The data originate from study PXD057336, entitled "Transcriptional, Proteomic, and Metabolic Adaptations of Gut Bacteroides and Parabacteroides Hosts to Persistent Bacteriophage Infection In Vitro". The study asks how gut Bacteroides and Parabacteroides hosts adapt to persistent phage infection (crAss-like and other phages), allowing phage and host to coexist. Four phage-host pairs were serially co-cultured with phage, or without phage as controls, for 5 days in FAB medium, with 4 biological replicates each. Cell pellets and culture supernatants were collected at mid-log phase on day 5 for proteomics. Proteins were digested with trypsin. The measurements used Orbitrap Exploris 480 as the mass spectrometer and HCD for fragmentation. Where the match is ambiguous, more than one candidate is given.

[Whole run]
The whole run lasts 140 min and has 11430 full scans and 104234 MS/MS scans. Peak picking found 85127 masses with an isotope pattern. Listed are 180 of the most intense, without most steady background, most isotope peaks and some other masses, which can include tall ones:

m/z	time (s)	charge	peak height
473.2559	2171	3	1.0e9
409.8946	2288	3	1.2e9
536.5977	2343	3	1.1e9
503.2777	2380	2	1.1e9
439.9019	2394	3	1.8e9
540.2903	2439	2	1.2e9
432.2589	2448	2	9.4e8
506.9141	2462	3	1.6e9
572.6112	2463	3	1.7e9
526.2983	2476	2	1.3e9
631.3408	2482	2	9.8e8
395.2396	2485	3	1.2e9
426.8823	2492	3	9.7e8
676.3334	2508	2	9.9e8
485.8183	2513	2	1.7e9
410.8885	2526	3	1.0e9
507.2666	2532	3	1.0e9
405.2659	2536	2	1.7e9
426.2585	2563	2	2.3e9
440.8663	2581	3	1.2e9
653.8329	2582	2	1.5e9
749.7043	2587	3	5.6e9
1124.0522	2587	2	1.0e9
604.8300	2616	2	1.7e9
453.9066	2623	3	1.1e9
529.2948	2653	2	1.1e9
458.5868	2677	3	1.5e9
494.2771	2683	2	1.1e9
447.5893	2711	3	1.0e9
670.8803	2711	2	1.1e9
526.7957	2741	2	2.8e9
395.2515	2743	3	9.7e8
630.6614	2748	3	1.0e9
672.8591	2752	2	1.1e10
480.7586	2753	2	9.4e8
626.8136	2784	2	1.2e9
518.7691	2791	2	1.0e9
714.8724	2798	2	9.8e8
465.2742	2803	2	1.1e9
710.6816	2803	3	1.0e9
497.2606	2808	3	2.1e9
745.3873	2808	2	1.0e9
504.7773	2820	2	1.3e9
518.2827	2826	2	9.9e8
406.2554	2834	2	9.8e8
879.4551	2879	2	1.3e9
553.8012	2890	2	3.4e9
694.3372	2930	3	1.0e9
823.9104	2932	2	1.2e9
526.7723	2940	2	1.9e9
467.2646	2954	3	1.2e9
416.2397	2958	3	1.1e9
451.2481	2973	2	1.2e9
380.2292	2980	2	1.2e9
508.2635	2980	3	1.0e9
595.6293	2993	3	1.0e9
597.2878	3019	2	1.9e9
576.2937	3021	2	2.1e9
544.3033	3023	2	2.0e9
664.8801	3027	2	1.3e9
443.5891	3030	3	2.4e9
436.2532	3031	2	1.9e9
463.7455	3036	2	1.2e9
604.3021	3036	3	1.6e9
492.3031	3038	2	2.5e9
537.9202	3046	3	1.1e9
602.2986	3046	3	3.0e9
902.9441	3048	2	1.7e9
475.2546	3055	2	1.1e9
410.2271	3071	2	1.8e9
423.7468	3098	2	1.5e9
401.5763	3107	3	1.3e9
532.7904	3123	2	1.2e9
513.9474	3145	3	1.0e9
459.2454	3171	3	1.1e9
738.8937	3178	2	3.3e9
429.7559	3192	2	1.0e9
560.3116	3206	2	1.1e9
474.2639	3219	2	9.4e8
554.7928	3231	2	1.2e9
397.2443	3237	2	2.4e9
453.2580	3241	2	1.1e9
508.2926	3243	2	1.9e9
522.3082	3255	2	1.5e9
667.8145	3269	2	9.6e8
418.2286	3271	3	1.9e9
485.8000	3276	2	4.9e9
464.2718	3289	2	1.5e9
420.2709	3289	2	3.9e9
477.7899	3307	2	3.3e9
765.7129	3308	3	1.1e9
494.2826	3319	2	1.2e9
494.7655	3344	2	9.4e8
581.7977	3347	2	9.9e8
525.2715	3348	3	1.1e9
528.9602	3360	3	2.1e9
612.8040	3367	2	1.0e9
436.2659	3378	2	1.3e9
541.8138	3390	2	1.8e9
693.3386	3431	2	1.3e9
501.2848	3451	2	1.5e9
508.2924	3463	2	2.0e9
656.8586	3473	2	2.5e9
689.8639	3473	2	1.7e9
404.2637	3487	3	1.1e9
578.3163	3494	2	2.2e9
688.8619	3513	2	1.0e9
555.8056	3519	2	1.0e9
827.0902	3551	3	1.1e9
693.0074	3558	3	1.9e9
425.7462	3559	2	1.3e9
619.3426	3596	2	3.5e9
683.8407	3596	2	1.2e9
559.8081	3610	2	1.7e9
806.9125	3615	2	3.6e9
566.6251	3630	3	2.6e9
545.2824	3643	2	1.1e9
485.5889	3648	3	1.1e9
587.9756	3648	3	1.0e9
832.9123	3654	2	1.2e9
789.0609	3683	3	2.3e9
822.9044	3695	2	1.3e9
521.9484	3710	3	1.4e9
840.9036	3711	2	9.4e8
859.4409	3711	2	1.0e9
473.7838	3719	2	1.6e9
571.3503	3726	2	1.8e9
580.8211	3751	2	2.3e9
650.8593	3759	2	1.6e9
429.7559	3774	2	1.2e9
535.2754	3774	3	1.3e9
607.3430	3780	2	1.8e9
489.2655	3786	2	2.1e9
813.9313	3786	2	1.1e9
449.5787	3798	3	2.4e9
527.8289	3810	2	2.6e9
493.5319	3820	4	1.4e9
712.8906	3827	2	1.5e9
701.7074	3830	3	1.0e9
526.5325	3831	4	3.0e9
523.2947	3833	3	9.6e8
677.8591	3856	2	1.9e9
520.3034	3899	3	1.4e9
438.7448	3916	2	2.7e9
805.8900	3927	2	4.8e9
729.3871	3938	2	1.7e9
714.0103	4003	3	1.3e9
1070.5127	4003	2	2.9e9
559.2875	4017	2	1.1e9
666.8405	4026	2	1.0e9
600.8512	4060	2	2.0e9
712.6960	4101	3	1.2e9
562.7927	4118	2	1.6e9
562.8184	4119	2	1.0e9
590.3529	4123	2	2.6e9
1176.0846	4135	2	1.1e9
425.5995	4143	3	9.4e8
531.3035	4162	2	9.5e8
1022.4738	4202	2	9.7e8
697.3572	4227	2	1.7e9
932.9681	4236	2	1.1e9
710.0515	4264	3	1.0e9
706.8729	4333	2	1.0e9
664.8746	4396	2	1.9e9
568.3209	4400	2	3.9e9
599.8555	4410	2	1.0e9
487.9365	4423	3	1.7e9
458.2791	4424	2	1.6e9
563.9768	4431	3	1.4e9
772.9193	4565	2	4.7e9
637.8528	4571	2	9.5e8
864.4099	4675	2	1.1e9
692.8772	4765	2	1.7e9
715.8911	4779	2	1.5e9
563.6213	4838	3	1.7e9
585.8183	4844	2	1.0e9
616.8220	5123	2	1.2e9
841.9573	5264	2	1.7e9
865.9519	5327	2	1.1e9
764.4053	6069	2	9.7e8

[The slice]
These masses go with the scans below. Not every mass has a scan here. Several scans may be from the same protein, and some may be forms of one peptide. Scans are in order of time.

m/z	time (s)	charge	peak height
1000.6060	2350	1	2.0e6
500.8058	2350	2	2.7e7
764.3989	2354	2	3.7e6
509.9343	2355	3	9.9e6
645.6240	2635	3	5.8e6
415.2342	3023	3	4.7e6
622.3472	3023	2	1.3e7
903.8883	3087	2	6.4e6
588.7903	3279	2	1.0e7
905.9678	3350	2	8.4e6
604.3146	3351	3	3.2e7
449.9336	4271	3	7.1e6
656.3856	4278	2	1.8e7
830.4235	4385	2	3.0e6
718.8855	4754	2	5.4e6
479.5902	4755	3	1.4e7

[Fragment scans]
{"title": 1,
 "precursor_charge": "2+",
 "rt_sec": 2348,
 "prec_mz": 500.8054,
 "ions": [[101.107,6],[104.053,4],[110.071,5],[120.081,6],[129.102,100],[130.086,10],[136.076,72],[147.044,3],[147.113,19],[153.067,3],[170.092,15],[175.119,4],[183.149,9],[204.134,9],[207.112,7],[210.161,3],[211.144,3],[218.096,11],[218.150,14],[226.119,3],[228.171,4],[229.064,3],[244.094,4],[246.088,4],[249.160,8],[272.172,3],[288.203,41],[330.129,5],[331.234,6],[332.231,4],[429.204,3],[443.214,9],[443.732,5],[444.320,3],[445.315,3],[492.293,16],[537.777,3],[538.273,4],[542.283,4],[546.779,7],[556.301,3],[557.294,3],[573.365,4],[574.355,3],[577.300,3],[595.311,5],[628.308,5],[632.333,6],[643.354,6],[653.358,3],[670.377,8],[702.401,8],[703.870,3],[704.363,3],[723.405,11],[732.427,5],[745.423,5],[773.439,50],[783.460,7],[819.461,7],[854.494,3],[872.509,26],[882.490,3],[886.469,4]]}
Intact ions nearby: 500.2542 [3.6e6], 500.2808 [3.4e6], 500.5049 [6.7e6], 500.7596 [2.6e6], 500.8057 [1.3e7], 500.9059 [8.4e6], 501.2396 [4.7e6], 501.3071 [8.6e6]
Call: KVAEEIIAK, probability 99%
Source protein: Thiamine thiazole synthase (thi4, A0A415MY97, Bacteroides intestinalis)
Peak annotations: [(129.102, "y1-H2O"), (773.439, "y7"), (872.509, "y8"), (147.113, "y1"), (492.293, "precursor-NH3(2+)"), (218.150, "y2"), (130.086, "y1-NH3"), (443.214, "int(AEEI)"), (702.401, "y6"), (670.377, "b6"), (783.460, "b7"), (101.107, "a1"), (331.234, "y3"), (330.129, "int(AEE)"), (228.171, "b2"), (573.365, "y5"), (854.494, "b8"), (211.144, "b2-NH3"), (210.161, "b2-H2O"), (557.294, "b5"), (444.320, "y4"), (653.358, "b6-NH3")]
Likely also present: LYKGDIYK (2+), giving b5 577.300, y5 595.311, y6 723.405, y7 886.469

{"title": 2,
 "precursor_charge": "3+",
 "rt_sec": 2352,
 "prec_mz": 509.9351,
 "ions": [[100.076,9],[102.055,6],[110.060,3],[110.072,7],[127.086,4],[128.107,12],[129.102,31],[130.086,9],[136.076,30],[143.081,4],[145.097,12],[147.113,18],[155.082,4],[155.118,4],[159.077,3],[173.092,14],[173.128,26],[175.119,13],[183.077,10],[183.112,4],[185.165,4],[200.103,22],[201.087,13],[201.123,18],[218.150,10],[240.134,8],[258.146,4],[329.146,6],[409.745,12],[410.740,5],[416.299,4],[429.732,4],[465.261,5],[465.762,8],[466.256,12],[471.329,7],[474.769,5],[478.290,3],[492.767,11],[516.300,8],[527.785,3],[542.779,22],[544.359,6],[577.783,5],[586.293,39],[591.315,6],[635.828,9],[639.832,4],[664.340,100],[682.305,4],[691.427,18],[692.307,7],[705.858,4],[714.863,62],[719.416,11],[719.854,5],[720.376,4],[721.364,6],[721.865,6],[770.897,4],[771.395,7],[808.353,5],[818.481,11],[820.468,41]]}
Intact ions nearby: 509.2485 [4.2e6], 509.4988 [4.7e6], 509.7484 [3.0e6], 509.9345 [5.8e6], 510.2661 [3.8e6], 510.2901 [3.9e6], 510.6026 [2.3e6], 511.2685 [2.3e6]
Call: VTGVSPEQVDNARR, probability 99%
Source protein: Electron transport protein YccM (yccM_2, A0A6N2V0J5, Bacteroides intestinalis)
Peak annotations: [(664.340, "y12(2+)"), (714.863, "y13(2+)"), (586.293, "y10(2+)"), (173.128, "a2"), (542.779, "y9(2+)"), (201.123, "b2"), (175.119, "y1"), (635.828, "y11(2+)"), (240.134, "b3-H2O"), (516.300, "y4"), (102.055, "imm E"), (577.783, "y10-NH3(2+)"), (258.146, "b3"), (183.112, "b2-H2O"), (429.732, "y7(2+)"), (705.858, "y13-H2O(2+)"), (159.077, "int(TG)")]
Likely also present: AQEFQLKR (2+), giving b2 200.103, b3 329.146, y3 416.299, y4 544.359, y5 691.427, y6 820.468

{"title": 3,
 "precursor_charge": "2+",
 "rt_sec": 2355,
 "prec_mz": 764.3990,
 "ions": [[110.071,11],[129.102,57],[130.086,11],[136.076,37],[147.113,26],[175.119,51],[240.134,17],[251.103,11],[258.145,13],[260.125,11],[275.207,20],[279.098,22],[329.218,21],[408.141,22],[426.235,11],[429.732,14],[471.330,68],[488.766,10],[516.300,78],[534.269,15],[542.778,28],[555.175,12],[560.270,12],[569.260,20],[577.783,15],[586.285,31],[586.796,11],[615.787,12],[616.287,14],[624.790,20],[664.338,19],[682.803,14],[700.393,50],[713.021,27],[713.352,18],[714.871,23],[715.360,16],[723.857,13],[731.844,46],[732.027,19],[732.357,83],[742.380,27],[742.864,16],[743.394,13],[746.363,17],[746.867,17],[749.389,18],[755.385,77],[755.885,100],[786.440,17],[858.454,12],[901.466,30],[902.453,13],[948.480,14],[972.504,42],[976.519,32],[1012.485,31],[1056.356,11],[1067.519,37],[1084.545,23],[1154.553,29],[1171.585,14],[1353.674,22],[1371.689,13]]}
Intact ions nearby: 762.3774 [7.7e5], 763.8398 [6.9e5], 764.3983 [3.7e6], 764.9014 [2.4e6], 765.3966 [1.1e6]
Same neutral mass as scan 2, in a different charge state and at about the same time. Recurring here: scan 2's b3, y1, y4, y7(2+), y9(2+), y12(2+) and y13(2+).
Call: VTGVSPEQVDNARR, probability 99%
Source protein: Electron transport protein YccM (yccM_2, A0A6N2V0J5, Bacteroides intestinalis)
Peak annotations: [(755.885, "precursor-NH3(2+)"), (516.300, "y4"), (755.385, "precursor-H2O(2+)"), (175.119, "y1"), (1067.519, "y9-NH3"), (1012.485, "b10"), (1154.553, "y10-NH3"), (542.778, "y9(2+)"), (714.871, "y13(2+)"), (1084.545, "y9"), (1353.674, "b13"), (569.260, "int(PEQVD)"), (664.338, "y12(2+)"), (240.134, "b3-H2O"), (577.783, "y10-NH3(2+)"), (534.269, "y9-NH3(2+)"), (429.732, "y7(2+)"), (1171.585, "y10"), (258.145, "b3"), (858.454, "y7"), (426.235, "b5-H2O")]

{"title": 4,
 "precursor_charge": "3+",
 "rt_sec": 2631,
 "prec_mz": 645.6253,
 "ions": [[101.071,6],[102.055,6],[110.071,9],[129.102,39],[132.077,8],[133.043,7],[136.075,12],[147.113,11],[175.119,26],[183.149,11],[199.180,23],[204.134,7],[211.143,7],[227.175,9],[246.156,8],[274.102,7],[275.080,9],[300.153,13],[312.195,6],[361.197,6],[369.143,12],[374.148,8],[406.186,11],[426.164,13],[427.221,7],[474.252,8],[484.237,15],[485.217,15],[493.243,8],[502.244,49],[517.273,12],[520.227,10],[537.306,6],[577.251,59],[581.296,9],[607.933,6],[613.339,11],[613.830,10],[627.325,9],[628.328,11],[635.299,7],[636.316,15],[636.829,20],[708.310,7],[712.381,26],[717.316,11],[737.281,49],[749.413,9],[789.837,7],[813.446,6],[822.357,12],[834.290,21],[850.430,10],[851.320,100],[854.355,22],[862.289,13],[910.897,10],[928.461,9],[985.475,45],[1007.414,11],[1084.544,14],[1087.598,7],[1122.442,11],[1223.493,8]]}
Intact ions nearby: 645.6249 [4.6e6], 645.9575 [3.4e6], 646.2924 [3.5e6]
Call: KNC[+57.0215]VPLTDGVNC[+57.0215]GNC[+57.0215]AR, probability 99%
Source protein: Electron transport protein YccM (yccM_2, A0A6N2V0J5, Bacteroides intestinalis)
Peak annotations: [(851.320, "y7"), (577.251, "y5"), (502.244, "b4"), (737.281, "y6"), (985.475, "b9"), (175.119, "y1"), (712.381, "b6"), (834.290, "y7-NH3"), (485.217, "b4-NH3"), (484.237, "b4-H2O"), (1084.544, "b10"), (300.153, "b5(2+)"), (426.164, "y7(2+)"), (369.143, "y6(2+)"), (406.186, "y3"), (1007.414, "y9"), (717.316, "y13(2+)"), (183.149, "int(PL-CO)"), (1122.442, "y10"), (520.227, "y4"), (275.080, "int(NC[+57.0215])"), (928.461, "b8"), (246.156, "y2"), (1223.493, "y11"), (374.148, "int(NC[+57.0215]V)"), (474.252, "a4"), (493.243, "b9(2+)"), (427.221, "int(PLTD)"), (211.143, "int(PL)"), (133.043, "imm C(cam)"), (274.102, "int(TDG)")]

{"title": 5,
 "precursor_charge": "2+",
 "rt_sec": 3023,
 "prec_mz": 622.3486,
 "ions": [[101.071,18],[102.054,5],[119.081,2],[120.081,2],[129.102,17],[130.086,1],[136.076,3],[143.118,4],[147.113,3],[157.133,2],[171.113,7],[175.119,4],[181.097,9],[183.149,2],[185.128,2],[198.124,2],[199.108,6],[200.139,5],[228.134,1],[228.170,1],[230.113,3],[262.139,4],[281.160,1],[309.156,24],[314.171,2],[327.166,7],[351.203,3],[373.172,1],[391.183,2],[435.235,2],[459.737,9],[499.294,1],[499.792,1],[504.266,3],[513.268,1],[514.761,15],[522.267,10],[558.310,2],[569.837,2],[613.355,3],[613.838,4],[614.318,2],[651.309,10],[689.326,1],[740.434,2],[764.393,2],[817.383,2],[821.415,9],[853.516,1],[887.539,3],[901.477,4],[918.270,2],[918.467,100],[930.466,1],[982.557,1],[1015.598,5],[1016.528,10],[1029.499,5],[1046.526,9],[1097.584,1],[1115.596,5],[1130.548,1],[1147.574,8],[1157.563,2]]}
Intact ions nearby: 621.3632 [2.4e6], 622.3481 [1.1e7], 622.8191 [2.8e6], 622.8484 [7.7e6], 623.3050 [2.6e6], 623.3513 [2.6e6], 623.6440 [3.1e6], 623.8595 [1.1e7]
Call: KVDGGLAVIEDK, probability 90%
Source protein: Electron transport protein YccM (yccM_2, A0A6N2V0J5, Bacteroides intestinalis)
Peak annotations: [(129.102, "y1-H2O"), (1016.528, "y10"), (102.054, "imm E"), (1115.596, "y11"), (262.139, "y2"), (613.838, "precursor-NH3(2+)"), (147.113, "y1"), (504.266, "y4"), (740.434, "b8"), (391.183, "y3"), (130.086, "y1-NH3"), (1097.584, "b11"), (982.557, "b10"), (373.172, "y3-H2O"), (853.516, "b9"), (228.170, "b2")]

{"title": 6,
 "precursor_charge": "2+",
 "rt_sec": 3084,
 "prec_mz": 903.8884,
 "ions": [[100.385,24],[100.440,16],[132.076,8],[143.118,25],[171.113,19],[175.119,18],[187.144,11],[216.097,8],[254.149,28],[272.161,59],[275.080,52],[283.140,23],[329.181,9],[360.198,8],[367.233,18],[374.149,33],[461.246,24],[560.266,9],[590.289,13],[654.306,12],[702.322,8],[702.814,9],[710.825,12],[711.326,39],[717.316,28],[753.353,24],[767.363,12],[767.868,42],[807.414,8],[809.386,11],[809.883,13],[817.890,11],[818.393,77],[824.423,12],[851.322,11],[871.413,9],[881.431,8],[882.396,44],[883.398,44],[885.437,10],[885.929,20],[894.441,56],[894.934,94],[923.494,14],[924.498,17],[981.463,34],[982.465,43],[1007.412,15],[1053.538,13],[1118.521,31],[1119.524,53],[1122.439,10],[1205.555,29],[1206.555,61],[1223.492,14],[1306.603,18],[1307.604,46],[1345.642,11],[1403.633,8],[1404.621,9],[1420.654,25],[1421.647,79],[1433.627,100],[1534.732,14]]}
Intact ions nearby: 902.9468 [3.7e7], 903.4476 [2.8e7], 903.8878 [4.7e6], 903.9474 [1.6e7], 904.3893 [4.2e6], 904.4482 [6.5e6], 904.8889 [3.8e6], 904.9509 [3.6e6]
Relative to scan 4, this peptide measures about 128.09 Da lighter. The peaks in common include scan 4's y1, y7, y9, y10, y11 and y13(2+). Moved by the same mass: scan 4's b4 to 374.149 (b3 here).
Call: NC[+57.0215]VPLTDGVNC[+57.0215]GNC[+57.0215]AR, probability 90%
Source protein: Electron transport protein YccM (yccM_2, A0A6N2V0J5, Bacteroides intestinalis)
Peak annotations: [(1433.627, "y13"), (275.080, "b2"), (374.149, "b3"), (717.316, "y13(2+)"), (175.119, "y1"), (1007.412, "y9"), (1223.492, "y11"), (851.322, "y7"), (1122.439, "y10")]
Likely also present: GITINTSHVEYETANR (2+), giving b2 171.113, b3 272.161, y3 360.198, y4 461.246, y5 590.289, y6 753.353, b8 824.423, y7 882.396, b9 923.494, y8 981.463, y9 1118.521, y10 1205.555, y11 1306.603

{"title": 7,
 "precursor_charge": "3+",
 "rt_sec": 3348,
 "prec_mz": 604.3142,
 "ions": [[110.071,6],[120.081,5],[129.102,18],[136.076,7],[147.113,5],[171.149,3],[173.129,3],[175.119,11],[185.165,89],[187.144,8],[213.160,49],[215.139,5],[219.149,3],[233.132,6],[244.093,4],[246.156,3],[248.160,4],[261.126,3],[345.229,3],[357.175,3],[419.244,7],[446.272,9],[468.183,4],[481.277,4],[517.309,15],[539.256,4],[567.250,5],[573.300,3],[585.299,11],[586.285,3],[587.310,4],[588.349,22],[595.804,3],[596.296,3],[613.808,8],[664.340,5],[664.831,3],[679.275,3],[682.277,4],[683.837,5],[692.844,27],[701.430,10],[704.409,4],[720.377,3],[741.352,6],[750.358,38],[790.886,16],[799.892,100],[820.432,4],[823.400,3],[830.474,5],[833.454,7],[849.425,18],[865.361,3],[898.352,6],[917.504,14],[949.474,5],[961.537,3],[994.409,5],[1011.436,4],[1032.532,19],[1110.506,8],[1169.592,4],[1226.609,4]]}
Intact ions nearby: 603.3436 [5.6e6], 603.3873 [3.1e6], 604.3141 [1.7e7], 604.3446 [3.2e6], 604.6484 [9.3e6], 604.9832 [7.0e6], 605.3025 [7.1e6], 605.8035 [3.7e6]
Call: IVVDGTGHDSEIAATVAR, probability 99%
Source protein: Thiamine thiazole synthase (thi4, A0A415MY97, Bacteroides intestinalis)
Peak annotations: [(799.892, "y16(2+)"), (185.165, "a2"), (213.160, "b2"), (750.358, "y15(2+)"), (692.844, "y14(2+)"), (588.349, "y6"), (1032.532, "y10"), (849.425, "y17(2+)"), (790.886, "y16-H2O(2+)"), (517.309, "y5"), (917.504, "y9"), (585.299, "y11(2+)"), (175.119, "y1"), (701.430, "y7"), (446.272, "y4"), (1110.506, "b11"), (613.808, "y12(2+)"), (110.071, "imm H"), (741.352, "y15-H2O(2+)"), (830.474, "y8"), (664.340, "y13(2+)"), (683.837, "y14-H2O(2+)"), (1226.609, "y12"), (1169.592, "y11"), (246.156, "y2")]

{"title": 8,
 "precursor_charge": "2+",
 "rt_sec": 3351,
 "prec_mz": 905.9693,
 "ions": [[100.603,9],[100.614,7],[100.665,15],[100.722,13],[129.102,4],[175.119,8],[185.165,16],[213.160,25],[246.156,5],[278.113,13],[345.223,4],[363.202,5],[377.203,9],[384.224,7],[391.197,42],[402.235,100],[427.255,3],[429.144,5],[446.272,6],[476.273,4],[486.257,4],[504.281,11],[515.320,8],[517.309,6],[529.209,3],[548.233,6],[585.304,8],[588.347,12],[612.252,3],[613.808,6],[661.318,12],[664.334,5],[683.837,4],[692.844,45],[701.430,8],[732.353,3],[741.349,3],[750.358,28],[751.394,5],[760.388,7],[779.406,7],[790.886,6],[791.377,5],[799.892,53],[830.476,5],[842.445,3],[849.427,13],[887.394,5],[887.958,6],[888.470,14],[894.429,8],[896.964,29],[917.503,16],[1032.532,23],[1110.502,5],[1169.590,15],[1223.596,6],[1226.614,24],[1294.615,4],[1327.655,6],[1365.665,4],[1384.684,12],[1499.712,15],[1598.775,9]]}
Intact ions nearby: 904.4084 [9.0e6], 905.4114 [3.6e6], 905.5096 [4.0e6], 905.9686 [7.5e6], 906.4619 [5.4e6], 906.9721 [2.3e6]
Same neutral mass as scan 7, at another charge and at about the same time. Shared peaks include scan 7's y11(2+), y12, y12(2+), y13(2+), y14(2+), y15(2+), y16(2+) and y17(2+).
Call: IVVDGTGHDSEIAATVAR, probability 99%
Source protein: Thiamine thiazole synthase (thi4, A0A415MY97, Bacteroides intestinalis)
Peak annotations: [(799.892, "y16(2+)"), (692.844, "y14(2+)"), (896.964, "precursor-H2O(2+)"), (750.358, "y15(2+)"), (213.160, "b2"), (1226.614, "y12"), (1032.532, "y10"), (185.165, "a2"), (917.503, "y9"), (1169.590, "y11"), (1499.712, "y15"), (849.427, "y17(2+)"), (1384.684, "y14"), (588.347, "y6"), (1598.775, "y16"), (701.430, "y7"), (585.304, "y11(2+)"), (175.119, "y1"), (894.429, "b9"), (779.406, "b8"), (613.808, "y12(2+)"), (446.272, "y4"), (790.886, "y16-H2O(2+)"), (517.309, "y5"), (1327.655, "y13"), (1223.596, "b12"), (664.334, "y13(2+)"), (1110.502, "b11"), (830.476, "y8"), (246.156, "y2"), (791.377, "y16-NH3(2+)"), (683.837, "y14-H2O(2+)"), (1365.665, "b14"), (345.223, "y3"), (741.349, "y15-H2O(2+)"), (427.255, "b4")]

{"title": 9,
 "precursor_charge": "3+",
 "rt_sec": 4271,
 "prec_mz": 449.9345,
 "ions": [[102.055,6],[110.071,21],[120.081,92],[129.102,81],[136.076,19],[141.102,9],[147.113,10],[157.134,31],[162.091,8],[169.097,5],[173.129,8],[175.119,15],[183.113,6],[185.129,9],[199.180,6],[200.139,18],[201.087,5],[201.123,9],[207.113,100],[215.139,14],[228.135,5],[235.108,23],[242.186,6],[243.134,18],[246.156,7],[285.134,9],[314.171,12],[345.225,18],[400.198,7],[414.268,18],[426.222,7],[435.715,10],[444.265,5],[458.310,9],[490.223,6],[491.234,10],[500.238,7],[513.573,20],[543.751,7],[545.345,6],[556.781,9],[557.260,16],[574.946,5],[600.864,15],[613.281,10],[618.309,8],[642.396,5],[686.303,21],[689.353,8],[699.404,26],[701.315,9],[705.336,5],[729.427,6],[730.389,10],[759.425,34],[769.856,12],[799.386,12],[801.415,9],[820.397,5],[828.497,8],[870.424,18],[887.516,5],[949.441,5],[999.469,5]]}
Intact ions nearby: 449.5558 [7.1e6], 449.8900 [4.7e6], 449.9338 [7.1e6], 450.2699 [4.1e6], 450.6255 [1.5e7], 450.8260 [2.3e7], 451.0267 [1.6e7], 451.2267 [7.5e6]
Call: FSLLKPVIDTSK, probability 90%
Source protein: Electron transport protein YccM (yccM_2, A0A6N2V0J5, Bacteroides intestinalis)
Peak annotations: [(207.113, "a2"), (120.081, "imm F"), (129.102, "y1-H2O"), (759.425, "y7"), (235.108, "b2"), (600.864, "y11(2+)"), (147.113, "y1"), (887.516, "y8"), (444.265, "y8(2+)")]
Likely also present: SFLEALEMNHR (3+), giving y1 175.119, y3 426.222, y4 557.260, y5 686.303, y6 799.386, y7 870.424, y8 999.469

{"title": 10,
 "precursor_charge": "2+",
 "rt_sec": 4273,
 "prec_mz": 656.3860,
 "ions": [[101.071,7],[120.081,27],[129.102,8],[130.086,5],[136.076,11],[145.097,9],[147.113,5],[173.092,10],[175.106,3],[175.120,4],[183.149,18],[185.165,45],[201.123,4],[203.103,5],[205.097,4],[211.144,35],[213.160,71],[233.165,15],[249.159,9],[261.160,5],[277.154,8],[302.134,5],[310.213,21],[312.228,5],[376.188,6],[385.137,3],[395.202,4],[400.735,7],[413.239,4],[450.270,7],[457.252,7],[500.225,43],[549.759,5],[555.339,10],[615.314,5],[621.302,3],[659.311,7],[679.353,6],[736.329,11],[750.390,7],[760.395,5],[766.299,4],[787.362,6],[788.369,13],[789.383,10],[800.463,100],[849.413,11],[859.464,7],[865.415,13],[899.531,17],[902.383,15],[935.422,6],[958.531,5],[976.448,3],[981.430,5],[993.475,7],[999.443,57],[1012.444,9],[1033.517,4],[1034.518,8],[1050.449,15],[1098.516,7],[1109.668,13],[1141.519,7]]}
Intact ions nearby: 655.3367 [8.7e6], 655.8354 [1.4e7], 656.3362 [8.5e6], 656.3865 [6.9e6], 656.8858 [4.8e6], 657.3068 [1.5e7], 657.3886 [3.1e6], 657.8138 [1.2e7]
Call: TTPIVPAGSLSIR, probability 90%
Source protein: Electron transport protein YccM (yccM_2, A0A6N2V0J5, Bacteroides intestinalis)
Peak annotations: [(800.463, "y8"), (310.213, "int(PIV)"), (899.531, "y9"), (1109.668, "y11"), (555.339, "y11(2+)"), (450.270, "y9(2+)"), (400.735, "y8(2+)"), (203.103, "b2"), (175.120, "y1"), (413.239, "b4"), (175.106, "a2")]
Likely also present: FLDFESDAPNR (2+), giving b2 261.160, b3 376.188, y4 457.252, y6 659.311, y8 935.422, y9 1050.449

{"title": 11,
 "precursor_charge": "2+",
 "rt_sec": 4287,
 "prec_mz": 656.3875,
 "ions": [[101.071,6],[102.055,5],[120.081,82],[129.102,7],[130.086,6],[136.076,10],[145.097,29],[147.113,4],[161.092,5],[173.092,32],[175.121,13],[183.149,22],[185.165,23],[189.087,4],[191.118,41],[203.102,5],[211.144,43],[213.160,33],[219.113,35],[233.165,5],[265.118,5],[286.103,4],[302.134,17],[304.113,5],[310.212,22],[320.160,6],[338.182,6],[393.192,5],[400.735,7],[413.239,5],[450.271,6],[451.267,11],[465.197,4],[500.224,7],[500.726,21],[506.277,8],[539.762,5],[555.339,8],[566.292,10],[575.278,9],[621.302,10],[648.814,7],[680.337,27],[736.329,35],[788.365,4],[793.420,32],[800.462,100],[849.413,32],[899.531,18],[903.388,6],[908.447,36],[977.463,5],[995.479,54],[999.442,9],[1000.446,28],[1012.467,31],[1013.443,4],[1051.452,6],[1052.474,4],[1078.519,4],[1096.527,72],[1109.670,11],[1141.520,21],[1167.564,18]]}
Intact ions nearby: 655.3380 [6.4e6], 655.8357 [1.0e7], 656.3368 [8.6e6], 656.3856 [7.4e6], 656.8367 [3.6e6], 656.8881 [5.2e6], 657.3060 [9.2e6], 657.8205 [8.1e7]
The same precursor as scan 10 and at about the same time. The peaks in common include scan 10's b4, y1, y8, y8(2+), y9, y9(2+), y11 and y11(2+).
Call: TTPIVPAGSLSIR, probability 90%
Source protein: Electron transport protein YccM (yccM_2, A0A6N2V0J5, Bacteroides intestinalis)
Peak annotations: [(800.462, "y8"), (899.531, "y9"), (175.121, "y1"), (1109.670, "y11"), (555.339, "y11(2+)"), (400.735, "y8(2+)"), (450.271, "y9(2+)"), (203.102, "b2"), (413.239, "b4")]
Likely also present: TAEYIDDIMSR (2+), giving b2 173.092, b3 302.134, y3 393.192, b4 465.197, y4 506.277, y5 621.302, y6 736.329, y7 849.413, y9 1141.520

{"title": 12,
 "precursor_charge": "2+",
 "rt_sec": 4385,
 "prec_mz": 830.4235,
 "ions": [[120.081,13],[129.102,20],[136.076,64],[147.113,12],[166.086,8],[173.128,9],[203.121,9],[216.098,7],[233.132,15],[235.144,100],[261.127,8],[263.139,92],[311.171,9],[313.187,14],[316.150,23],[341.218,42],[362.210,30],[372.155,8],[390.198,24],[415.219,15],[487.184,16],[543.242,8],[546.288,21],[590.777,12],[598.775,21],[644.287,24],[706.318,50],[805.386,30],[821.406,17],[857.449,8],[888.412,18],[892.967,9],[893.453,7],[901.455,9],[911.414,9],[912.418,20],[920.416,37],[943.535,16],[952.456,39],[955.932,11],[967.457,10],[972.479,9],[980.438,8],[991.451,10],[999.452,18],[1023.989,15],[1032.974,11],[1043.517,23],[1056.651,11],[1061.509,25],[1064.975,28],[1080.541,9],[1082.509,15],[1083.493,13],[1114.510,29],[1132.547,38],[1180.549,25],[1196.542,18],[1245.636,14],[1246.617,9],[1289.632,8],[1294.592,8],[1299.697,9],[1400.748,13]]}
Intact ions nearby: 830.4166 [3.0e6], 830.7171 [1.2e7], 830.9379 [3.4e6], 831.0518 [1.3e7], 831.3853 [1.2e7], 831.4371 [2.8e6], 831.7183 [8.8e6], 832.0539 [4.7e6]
Call: SLDVIAGEEEVVNGTK, probability 90%
Source protein: Thiamine thiazole synthase (thi4, A0A415MY97, Bacteroides intestinalis)
Peak annotations: [(1132.547, "y11"), (1061.509, "y10"), (316.150, "b3"), (129.102, "y1-H2O"), (415.219, "b4"), (1245.636, "y12"), (147.113, "y1"), (173.128, "a2")]
Likely also present: YVVMSAPSKDDTPM[+15.9949]FVC[+57.0215]GVNEK (3+), giving b2 263.139, b3 362.210, y3 390.198, y5 546.288, y6 706.318, y7 805.386, y8 952.456, y10 1196.542, b12 1294.592

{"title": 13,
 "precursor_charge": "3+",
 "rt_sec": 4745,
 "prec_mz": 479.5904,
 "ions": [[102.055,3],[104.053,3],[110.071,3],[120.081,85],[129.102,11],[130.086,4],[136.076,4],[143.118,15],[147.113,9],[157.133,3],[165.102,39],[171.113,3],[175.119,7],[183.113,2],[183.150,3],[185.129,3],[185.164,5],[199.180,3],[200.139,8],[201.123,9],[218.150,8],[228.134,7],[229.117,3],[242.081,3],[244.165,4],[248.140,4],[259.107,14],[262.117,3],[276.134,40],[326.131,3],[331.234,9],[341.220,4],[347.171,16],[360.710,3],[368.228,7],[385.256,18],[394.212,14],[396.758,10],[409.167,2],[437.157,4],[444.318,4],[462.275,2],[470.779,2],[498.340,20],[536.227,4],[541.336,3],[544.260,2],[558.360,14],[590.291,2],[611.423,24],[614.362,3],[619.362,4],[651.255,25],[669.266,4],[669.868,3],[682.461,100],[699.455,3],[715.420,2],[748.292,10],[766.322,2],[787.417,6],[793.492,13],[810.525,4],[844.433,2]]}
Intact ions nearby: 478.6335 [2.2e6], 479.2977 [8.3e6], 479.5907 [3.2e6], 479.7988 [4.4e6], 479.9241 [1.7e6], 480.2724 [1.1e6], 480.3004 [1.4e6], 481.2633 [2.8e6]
Call: EGMHVDPLNILAK, probability 99%
Source protein: Thiamine thiazole synthase (thi4, A0A415MY97, Bacteroides intestinalis)
Peak annotations: [(651.255, "b6-H2O"), (558.360, "y5"), (129.102, "y1-H2O"), (201.123, "y2-NH3"), (147.113, "y1"), (331.234, "y3"), (218.150, "y2"), (200.139, "y2-H2O"), (444.318, "y4"), (130.086, "y1-NH3"), (669.266, "b6"), (437.157, "b4-H2O"), (536.227, "b5-H2O"), (326.131, "b6-H2O(2+)"), (102.055, "a1"), (110.071, "imm H"), (104.053, "imm M"), (541.336, "y5-NH3"), (766.322, "b7")]
Likely also present: FQAILPLR (2+), giving y1 175.119, b2 276.134, b3 347.171, y3 385.256, y4 498.340, y5 611.423, y6 682.461, y7 810.525

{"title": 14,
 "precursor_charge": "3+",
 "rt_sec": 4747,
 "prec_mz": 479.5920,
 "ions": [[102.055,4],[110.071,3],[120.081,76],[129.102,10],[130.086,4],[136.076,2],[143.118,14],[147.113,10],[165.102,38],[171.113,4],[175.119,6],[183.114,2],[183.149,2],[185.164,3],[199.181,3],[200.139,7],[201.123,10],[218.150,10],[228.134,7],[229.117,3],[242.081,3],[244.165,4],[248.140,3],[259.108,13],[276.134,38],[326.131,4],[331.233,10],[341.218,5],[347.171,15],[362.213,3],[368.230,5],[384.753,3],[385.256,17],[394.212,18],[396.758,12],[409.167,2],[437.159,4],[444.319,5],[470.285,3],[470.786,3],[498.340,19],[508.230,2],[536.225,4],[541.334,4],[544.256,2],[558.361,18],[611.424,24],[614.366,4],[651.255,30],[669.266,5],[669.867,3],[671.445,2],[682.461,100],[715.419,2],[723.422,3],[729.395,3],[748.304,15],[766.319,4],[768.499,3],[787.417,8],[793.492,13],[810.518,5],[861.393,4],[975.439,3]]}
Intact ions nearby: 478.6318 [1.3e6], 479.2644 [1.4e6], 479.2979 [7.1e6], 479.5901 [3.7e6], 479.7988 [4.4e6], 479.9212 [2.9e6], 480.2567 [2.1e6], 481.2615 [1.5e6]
Same precursor as scan 13 and at about the same time. Shared peaks include scan 13's b6, b7, y1, y2, y3, y4 and y5.
Call: EGMHVDPLNILAK, probability 99%
Source protein: Thiamine thiazole synthase (thi4, A0A415MY97, Bacteroides intestinalis)
Peak annotations: [(651.255, "b6-H2O"), (558.361, "y5"), (748.304, "b7-H2O"), (218.150, "y2"), (201.123, "y2-NH3"), (147.113, "y1"), (331.233, "y3"), (129.102, "y1-H2O"), (200.139, "y2-H2O"), (444.319, "y4"), (669.266, "b6"), (341.218, "int(LNI)"), (437.159, "b4-H2O"), (326.131, "b6-H2O(2+)"), (102.055, "a1"), (536.225, "b5-H2O"), (861.393, "b8-H2O"), (541.334, "y5-NH3"), (766.319, "b7"), (130.086, "y1-NH3"), (768.499, "y7"), (110.071, "imm H"), (975.439, "b9-H2O"), (384.753, "y7(2+)"), (671.445, "y6")]
Likely also present: FQAILPLR (2+), giving y1 175.119, b2 276.134, b3 347.171, y3 385.256, y4 498.340, y5 611.424, y6 682.461, y7 810.518

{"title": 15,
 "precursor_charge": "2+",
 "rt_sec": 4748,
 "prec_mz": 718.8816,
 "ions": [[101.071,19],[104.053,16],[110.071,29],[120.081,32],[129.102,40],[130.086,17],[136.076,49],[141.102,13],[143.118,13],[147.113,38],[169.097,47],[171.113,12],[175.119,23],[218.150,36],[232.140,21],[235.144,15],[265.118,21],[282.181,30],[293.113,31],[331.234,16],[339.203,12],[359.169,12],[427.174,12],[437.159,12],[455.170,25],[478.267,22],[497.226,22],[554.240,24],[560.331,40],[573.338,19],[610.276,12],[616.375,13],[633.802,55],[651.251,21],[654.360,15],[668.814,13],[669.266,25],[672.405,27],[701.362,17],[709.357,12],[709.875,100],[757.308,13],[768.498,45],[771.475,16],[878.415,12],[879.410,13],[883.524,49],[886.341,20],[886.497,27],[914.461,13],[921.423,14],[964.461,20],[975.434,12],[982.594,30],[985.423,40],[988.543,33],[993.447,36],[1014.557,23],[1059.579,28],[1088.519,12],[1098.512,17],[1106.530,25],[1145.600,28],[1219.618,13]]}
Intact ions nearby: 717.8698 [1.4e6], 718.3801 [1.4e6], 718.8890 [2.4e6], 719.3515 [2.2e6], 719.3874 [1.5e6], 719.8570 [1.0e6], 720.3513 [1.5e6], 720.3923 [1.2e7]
Same neutral mass as scan 13, at another charge and at about the same time. Recurring here: scan 13's b6, y1, y2 and y3.
Call: EGMHVDPLNILAK, probability 99%
Source protein: Thiamine thiazole synthase (thi4, A0A415MY97, Bacteroides intestinalis)
Peak annotations: [(709.875, "precursor-H2O(2+)"), (883.524, "y8"), (768.498, "y7"), (560.331, "y10(2+)"), (129.102, "y1-H2O"), (147.113, "y1"), (218.150, "y2"), (993.447, "b9"), (982.594, "y9"), (110.071, "imm H"), (1106.530, "b10"), (455.170, "b4"), (669.266, "b6"), (554.240, "b5"), (497.226, "b9(2+)"), (651.251, "b6-H2O"), (130.086, "y1-NH3"), (104.053, "imm M"), (331.234, "y3"), (654.360, "y12(2+)"), (1219.618, "b11"), (879.410, "b8"), (1088.519, "b10-H2O"), (427.174, "a4"), (975.434, "b9-H2O"), (437.159, "b4-H2O")]
Likely also present: VAPAIVEM[+15.9949]GC[+57.0215]FAR (2+), giving b2 171.113, y1 175.119, b4 339.203, y5 610.276, y6 757.308, y8 985.423, y9 1098.512

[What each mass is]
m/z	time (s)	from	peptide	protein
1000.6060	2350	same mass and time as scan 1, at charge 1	KVAEEIIAK	thi4
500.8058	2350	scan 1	KVAEEIIAK	thi4
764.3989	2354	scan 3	VTGVSPEQVDNARR	Electron transport protein YccM (A0A6N2V0J5)
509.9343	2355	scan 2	VTGVSPEQVDNARR	Electron transport protein YccM (A0A6N2V0J5)
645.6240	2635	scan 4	KNC[+57.0215]VPLTDGVNC[+57.0215]GNC[+57.0215]AR	Electron transport protein YccM (A0A6N2V0J5)
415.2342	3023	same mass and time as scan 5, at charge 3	KVDGGLAVIEDK	Electron transport protein YccM (A0A6N2V0J5)
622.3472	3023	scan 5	KVDGGLAVIEDK	Electron transport protein YccM (A0A6N2V0J5)
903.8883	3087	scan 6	NC[+57.0215]VPLTDGVNC[+57.0215]GNC[+57.0215]AR	Electron transport protein YccM (A0A6N2V0J5)
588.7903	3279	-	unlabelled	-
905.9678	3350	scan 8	IVVDGTGHDSEIAATVAR	thi4
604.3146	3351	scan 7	IVVDGTGHDSEIAATVAR	thi4
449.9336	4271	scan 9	FSLLKPVIDTSK	Electron transport protein YccM (A0A6N2V0J5)
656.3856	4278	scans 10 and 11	TTPIVPAGSLSIR	Electron transport protein YccM (A0A6N2V0J5)
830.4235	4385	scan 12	SLDVIAGEEEVVNGTK	thi4
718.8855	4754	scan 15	EGMHVDPLNILAK	thi4
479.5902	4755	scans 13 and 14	EGMHVDPLNILAK	thi4

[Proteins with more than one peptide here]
- Scans 1, 7, 8, 12, 13, 14 and 15: 4 peptides of Thiamine thiazole synthase (thi4, A0A415MY97, Bacteroides intestinalis). These scans cover residues 148-178, 196-211 and 246-254 of its 257 residues.
- Scans 2, 3, 4, 5, 6, 9, 10 and 11: 6 peptides of Electron transport protein YccM (yccM_2, A0A6N2V0J5, Bacteroides intestinalis). These scans cover residues 212-223, 284-297, 318-329, 335-347 and 426-442 of its 501 residues.